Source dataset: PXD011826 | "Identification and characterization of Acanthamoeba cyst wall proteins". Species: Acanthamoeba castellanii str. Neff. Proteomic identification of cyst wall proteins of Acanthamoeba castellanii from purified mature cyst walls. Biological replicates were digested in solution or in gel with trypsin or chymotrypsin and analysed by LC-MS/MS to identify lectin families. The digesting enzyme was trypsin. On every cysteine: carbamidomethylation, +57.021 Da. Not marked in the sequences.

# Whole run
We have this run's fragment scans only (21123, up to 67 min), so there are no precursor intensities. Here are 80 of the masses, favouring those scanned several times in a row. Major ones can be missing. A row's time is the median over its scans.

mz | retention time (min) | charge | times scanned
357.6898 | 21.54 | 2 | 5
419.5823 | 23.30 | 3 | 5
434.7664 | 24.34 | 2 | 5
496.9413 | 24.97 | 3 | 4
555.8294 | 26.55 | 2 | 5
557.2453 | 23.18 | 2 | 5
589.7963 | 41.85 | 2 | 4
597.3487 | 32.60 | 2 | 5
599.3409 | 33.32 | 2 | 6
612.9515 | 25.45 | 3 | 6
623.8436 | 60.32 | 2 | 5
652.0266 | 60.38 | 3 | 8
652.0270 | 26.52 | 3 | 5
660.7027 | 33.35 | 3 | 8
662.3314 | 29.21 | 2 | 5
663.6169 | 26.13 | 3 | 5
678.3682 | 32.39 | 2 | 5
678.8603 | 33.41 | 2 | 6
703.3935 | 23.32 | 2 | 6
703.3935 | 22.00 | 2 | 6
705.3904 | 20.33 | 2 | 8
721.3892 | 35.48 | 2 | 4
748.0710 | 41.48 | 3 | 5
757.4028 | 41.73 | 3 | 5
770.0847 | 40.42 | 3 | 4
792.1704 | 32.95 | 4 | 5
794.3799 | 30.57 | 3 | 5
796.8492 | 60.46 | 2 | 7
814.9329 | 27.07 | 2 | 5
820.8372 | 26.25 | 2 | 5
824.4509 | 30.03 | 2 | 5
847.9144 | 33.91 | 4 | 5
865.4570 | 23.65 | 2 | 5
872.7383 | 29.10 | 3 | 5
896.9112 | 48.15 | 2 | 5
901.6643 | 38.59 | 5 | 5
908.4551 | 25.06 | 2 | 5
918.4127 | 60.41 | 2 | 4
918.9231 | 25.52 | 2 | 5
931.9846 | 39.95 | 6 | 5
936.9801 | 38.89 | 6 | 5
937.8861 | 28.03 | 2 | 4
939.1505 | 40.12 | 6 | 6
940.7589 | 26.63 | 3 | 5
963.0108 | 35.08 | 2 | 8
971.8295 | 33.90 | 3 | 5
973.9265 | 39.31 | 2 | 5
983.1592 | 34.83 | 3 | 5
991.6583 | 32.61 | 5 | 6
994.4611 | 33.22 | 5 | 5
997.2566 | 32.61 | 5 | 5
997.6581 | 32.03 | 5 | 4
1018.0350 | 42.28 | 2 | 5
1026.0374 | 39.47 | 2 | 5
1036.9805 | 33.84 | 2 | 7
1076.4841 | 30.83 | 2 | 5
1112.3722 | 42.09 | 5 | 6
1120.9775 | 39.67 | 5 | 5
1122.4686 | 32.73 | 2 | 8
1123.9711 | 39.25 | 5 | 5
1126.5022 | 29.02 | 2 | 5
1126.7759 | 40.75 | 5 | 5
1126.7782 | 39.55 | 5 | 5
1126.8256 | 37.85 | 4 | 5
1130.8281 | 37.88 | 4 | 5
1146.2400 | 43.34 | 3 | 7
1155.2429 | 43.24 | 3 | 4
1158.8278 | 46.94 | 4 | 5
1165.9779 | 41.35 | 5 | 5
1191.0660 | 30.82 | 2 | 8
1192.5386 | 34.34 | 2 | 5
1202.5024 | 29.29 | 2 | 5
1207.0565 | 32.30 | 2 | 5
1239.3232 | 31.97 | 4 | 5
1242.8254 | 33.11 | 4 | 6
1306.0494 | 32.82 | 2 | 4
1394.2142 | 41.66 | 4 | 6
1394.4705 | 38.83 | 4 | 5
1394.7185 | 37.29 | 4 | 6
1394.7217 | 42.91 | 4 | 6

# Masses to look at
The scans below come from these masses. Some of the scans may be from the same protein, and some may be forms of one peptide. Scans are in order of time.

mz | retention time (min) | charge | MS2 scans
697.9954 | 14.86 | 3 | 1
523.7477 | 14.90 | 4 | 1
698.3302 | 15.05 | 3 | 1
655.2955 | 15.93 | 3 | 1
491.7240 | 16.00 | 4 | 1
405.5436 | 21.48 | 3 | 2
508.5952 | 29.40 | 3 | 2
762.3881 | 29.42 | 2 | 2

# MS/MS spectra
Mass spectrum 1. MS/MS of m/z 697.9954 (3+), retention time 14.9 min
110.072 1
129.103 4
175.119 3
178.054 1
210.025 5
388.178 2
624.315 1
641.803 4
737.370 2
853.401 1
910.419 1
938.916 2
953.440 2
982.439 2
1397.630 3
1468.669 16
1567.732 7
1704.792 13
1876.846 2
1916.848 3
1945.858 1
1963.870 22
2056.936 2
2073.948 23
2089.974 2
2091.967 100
Suggested sequence: KSGDHVADVTESEGYRGER
Confidence in the match: 99%
From: CsbD family protein (ACA1_062070, L8GWT9)
Fragment ions: precursor = 2091.967, y18 = 1963.870, y13 = 1468.669, y15 = 1704.792, y14 = 1567.732, y11++ = 641.803, y12 = 1397.630, y1 = 175.119, y18++ = 982.439, y6 = 737.370, y8 = 953.440, b4 = 388.178, y17++ = 938.916, y17 = 1876.846, y16++ = 910.419, b6 = 624.315, y18-H2O = 1945.858, immonium H = 110.072

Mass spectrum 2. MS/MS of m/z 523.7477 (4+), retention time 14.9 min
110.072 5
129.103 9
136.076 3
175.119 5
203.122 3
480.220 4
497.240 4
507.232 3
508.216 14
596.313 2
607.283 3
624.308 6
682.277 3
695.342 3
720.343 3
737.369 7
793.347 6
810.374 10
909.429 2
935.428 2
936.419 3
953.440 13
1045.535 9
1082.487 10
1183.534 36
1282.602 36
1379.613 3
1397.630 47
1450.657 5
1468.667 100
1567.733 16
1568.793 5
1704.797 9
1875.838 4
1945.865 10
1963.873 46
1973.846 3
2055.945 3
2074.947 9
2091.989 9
Same neutral mass as scan 1, at another charge and at about the same time. Shared peaks include that scan's y1, y6, y8, y12, y13, y14, y15 and y18.
Suggested sequence: KSGDHVADVTESEGYRGER
Confidence in the match: 99%
From: CsbD family protein (ACA1_062070, L8GWT9)
Fragment ions: y13 = 1468.667, y12 = 1397.630, y18 = 1963.873, y11 = 1282.602, y10 = 1183.534, y14 = 1567.733, b5-NH3 = 508.216, y8 = 953.440, y9 = 1082.487, b8 = 810.374, y18-H2O = 1945.865, y15 = 1704.797, y6 = 737.369, b6 = 624.308, b8-NH3 = 793.347, immonium H = 110.072, y13-H2O = 1450.657, y1 = 175.119, b10-NH3++ = 497.240, y16+++ = 607.283, b7 = 695.342, immonium Y = 136.076, y8-NH3 = 936.419, y6-NH3 = 720.343, y12-H2O = 1379.613, b5-H2O = 507.232, y8-H2O = 935.428, a6 = 596.313

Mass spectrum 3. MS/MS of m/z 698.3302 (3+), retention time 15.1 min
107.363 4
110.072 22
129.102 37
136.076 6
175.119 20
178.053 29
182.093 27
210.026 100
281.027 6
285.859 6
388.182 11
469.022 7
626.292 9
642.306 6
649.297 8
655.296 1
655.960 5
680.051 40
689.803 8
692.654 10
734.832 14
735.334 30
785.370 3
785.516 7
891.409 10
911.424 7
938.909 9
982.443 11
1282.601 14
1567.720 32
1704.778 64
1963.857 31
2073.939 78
Suggested sequence: KSGDHVADVTESEGYRGER selected as M+1
Confidence in the match: 90%
From: CsbD family protein (ACA1_062070, L8GWT9)
Fragment ions: y15 = 1704.778, y14 = 1567.720, y18 = 1963.857, y13++ isotope = 735.334, immonium H = 110.072, y1 = 175.119, y11 = 1282.601, y13++ = 734.832, y18++ = 982.443, b4 = 388.182, b9-H2O = 891.409, y17++ = 938.909, immonium Y = 136.076, y18+++ = 655.296

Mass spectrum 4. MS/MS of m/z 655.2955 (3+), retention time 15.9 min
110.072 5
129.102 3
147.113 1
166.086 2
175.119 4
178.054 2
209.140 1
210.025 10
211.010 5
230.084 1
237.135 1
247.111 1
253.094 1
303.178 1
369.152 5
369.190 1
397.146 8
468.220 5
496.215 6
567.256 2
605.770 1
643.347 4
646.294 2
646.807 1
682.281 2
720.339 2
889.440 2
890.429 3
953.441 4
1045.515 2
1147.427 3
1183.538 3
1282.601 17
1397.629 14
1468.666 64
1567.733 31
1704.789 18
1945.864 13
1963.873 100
Relative to scan 2, the neutral mass is about 128.10 Da lighter. The peaks in common include that scan's y1, y8, y10, y11, y12, y13, y14 and y15. Moved by the same mass: that scan's b6 to 496.215 (b5 here), b7 to 567.256 (b6 here), b8 to 682.281 (b7 here).
Suggested sequence: SGDHVADVTESEGYRGER
Confidence in the match: 99%
From: CsbD family protein (ACA1_062070, L8GWT9)
Fragment ions: precursor = 1963.873, y13 = 1468.666, y14 = 1567.733, y15 = 1704.789, y11 = 1282.601, y12 = 1397.629, b4 = 397.146, b5 = 496.215, immonium H = 110.072, y8-H2O++ = 468.220, a4 = 369.152, y8 = 953.441, y1 = 175.119, y10 = 1183.538, b6 = 567.256, y6-NH3 = 720.339, b7 = 682.281, int(HV-CO) = 209.140, y6++ = 369.190, int(HV) = 237.135, int(DH) = 253.094

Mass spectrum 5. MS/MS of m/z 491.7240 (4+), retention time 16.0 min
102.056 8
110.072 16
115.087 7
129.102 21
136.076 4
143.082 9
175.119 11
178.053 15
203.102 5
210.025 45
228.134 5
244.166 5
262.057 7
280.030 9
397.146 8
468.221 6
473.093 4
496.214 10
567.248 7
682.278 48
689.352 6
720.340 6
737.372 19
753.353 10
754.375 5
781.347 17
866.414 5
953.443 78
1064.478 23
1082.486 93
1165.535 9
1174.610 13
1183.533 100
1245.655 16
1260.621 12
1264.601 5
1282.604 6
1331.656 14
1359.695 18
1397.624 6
The same neutral mass as scan 4, in a different charge state and at about the same time. Recurring here: scan 4's b5, b6, b7, y1, y8, y10, y11 and y12.
Suggested sequence: SGDHVADVTESEGYRGER
Confidence in the match: 99%
From: CsbD family protein (ACA1_062070, L8GWT9)
Fragment ions: y10 = 1183.533, y9 = 1082.486, y8 = 953.443, b7 = 682.278, y9-H2O = 1064.478, y6 = 737.372, b8 = 781.347, immonium H = 110.072, y1 = 175.119, a8 = 753.353, b5 = 496.214, b4 = 397.146, immonium E = 102.056, b6 = 567.248, y11 = 1282.604, y6-NH3 = 720.340, y8-H2O++ = 468.221, y12 = 1397.624, y7 = 866.414, y11-H2O = 1264.601, immonium Y = 136.076

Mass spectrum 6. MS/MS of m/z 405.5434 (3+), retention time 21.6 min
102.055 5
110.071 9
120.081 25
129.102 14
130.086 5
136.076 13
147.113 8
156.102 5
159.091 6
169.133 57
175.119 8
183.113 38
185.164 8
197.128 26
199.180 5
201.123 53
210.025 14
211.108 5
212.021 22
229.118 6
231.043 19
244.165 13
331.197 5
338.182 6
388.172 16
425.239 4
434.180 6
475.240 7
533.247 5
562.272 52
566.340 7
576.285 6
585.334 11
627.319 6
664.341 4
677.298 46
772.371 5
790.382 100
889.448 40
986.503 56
Suggested sequence: EVPVLDSHRY
Confidence in the match: 99%
From: CsbD family protein (ACA1_062070, L8GWT9)
Fragment ions: y6 = 790.382, int(VP-CO) = 169.133, y8 = 986.503, a2 = 201.123, y4 = 562.272, y5 = 677.298, y7 = 889.448, int(VP) = 197.128, immonium Y = 136.076, immonium H = 110.071, y3 = 475.240, b2 = 229.118, y2 = 338.182, y6-H2O = 772.371, b2-H2O = 211.108, a1 = 102.055, b4 = 425.239

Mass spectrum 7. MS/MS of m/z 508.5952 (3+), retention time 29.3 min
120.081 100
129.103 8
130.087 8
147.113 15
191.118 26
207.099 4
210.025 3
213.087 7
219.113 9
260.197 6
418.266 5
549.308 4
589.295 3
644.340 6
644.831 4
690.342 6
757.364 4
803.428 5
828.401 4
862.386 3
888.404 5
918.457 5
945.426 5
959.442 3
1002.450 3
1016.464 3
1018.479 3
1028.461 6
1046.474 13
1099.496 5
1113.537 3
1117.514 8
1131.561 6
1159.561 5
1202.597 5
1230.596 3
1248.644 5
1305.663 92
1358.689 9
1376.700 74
Suggested sequence: FAGWRDELMGTIK
Confidence in the match: 99%
From: CsbD family protein (ACA1_062070, L8GWT9)
Fragment ions: immonium F = 120.081, y11 = 1305.663, y12 = 1376.700, a2 = 191.118, y1 = 147.113, y12-H2O = 1358.689, b2 = 219.113, y1-NH3 = 130.087, y1-H2O = 129.103, y2 = 260.197, y4 = 418.266, y10 = 1248.644, y5 = 549.308, b7 = 862.386

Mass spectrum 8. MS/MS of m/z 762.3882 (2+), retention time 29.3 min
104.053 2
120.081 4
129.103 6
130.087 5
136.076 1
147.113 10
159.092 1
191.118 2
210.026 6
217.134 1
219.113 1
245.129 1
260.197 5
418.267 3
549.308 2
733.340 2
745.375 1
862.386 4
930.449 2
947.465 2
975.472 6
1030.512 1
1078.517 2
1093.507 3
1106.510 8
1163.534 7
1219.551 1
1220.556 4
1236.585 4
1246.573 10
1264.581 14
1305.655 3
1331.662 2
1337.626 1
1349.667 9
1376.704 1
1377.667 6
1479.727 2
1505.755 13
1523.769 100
The same neutral mass as scan 7, in a different charge state and at about the same time. The peaks in common include scan 7's b2, b7, y1, y2, y4, y5, y11 and y12.
Suggested sequence: FAGWRDELMGTIK
Confidence in the match: 99%
From: CsbD family protein (ACA1_062070, L8GWT9)
Fragment ions: precursor = 1523.769, b11 = 1264.581, y1 = 147.113, b11-H2O = 1246.573, a12 = 1349.667, b9 = 1106.510, b10 = 1163.534, y1-H2O = 129.103, b12 = 1377.667, b8 = 975.472, y1-NH3 = 130.087, y2 = 260.197, b7 = 862.386, immonium F = 120.081, a11 = 1236.585, y11 = 1305.655, y4 = 418.267, a9 = 1078.517, immonium M = 104.053, b6 = 733.340, a2 = 191.118, y5 = 549.308, immonium W = 159.092, y12 = 1376.704, b2 = 219.113

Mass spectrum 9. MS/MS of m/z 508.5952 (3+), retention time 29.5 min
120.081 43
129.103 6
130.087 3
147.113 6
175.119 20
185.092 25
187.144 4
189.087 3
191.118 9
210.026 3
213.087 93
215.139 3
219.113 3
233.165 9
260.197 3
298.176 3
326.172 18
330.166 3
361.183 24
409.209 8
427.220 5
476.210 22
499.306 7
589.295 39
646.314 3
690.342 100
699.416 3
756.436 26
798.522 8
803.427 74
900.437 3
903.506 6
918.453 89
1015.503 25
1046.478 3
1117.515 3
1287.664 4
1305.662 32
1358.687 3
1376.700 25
Same precursor as scan 7 and at about the same time. Recurring here: that scan's b2, y1, y2, y11 and y12.
Suggested sequence: FAGWRDELMGTIK
Confidence in the match: 90%
From: CsbD family protein (ACA1_062070, L8GWT9)
Fragment ions: immonium F = 120.081, y11 = 1305.662, y12 = 1376.700, a2 = 191.118, y1 = 147.113, y1-H2O = 129.103, y12-H2O = 1358.687, y1-NH3 = 130.087, b2 = 219.113, y2 = 260.197

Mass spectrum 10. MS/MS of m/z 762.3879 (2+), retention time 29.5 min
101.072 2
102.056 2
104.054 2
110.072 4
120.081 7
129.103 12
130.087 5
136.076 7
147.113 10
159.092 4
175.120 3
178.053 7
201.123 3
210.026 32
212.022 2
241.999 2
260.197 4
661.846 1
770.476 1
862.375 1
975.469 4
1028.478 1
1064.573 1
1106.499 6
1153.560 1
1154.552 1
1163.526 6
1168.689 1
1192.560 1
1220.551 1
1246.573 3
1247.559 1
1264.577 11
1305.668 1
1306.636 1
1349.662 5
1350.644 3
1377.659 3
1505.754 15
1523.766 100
The same precursor as scan 8 and at about the same time. The peaks in common include that scan's b8, b9, b10, b11, b12, y1, y2 and y11.
Suggested sequence: FAGWRDELMGTIK
Confidence in the match: 99%
From: CsbD family protein (ACA1_062070, L8GWT9)
Fragment ions: precursor = 1523.766, y1-H2O = 129.103, b11 = 1264.577, y1 = 147.113, immonium F = 120.081, b9 = 1106.499, b10 = 1163.526, a12 = 1349.662, y1-NH3 = 130.087, b8 = 975.469, immonium W = 159.092, y2 = 260.197, b11-H2O = 1246.573, b12 = 1377.659, immonium E = 102.056, immonium M = 104.054, b7 = 862.375, b11-NH3 = 1247.559, y11 = 1305.668

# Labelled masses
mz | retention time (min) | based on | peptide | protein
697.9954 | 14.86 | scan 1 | KSGDHVADVTESEGYRGER | CsbD family protein (L8GWT9)
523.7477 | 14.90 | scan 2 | KSGDHVADVTESEGYRGER | CsbD family protein (L8GWT9)
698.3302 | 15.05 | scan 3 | KSGDHVADVTESEGYRGER selected as M+1 | CsbD family protein (L8GWT9)
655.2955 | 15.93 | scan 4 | SGDHVADVTESEGYRGER | CsbD family protein (L8GWT9)
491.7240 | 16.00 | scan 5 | SGDHVADVTESEGYRGER | CsbD family protein (L8GWT9)
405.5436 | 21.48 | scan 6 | EVPVLDSHRY | CsbD family protein (L8GWT9)
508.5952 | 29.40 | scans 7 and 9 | FAGWRDELMGTIK | CsbD family protein (L8GWT9)
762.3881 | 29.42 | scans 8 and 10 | FAGWRDELMGTIK | CsbD family protein (L8GWT9)

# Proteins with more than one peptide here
- Scans 1, 2, 3, 4, 5, 6, 7, 8, 9 and 10: 4 peptides of CsbD family protein (ACA1_062070, L8GWT9). These scans cover residues 14-26 and 60-88 of its 88 residues.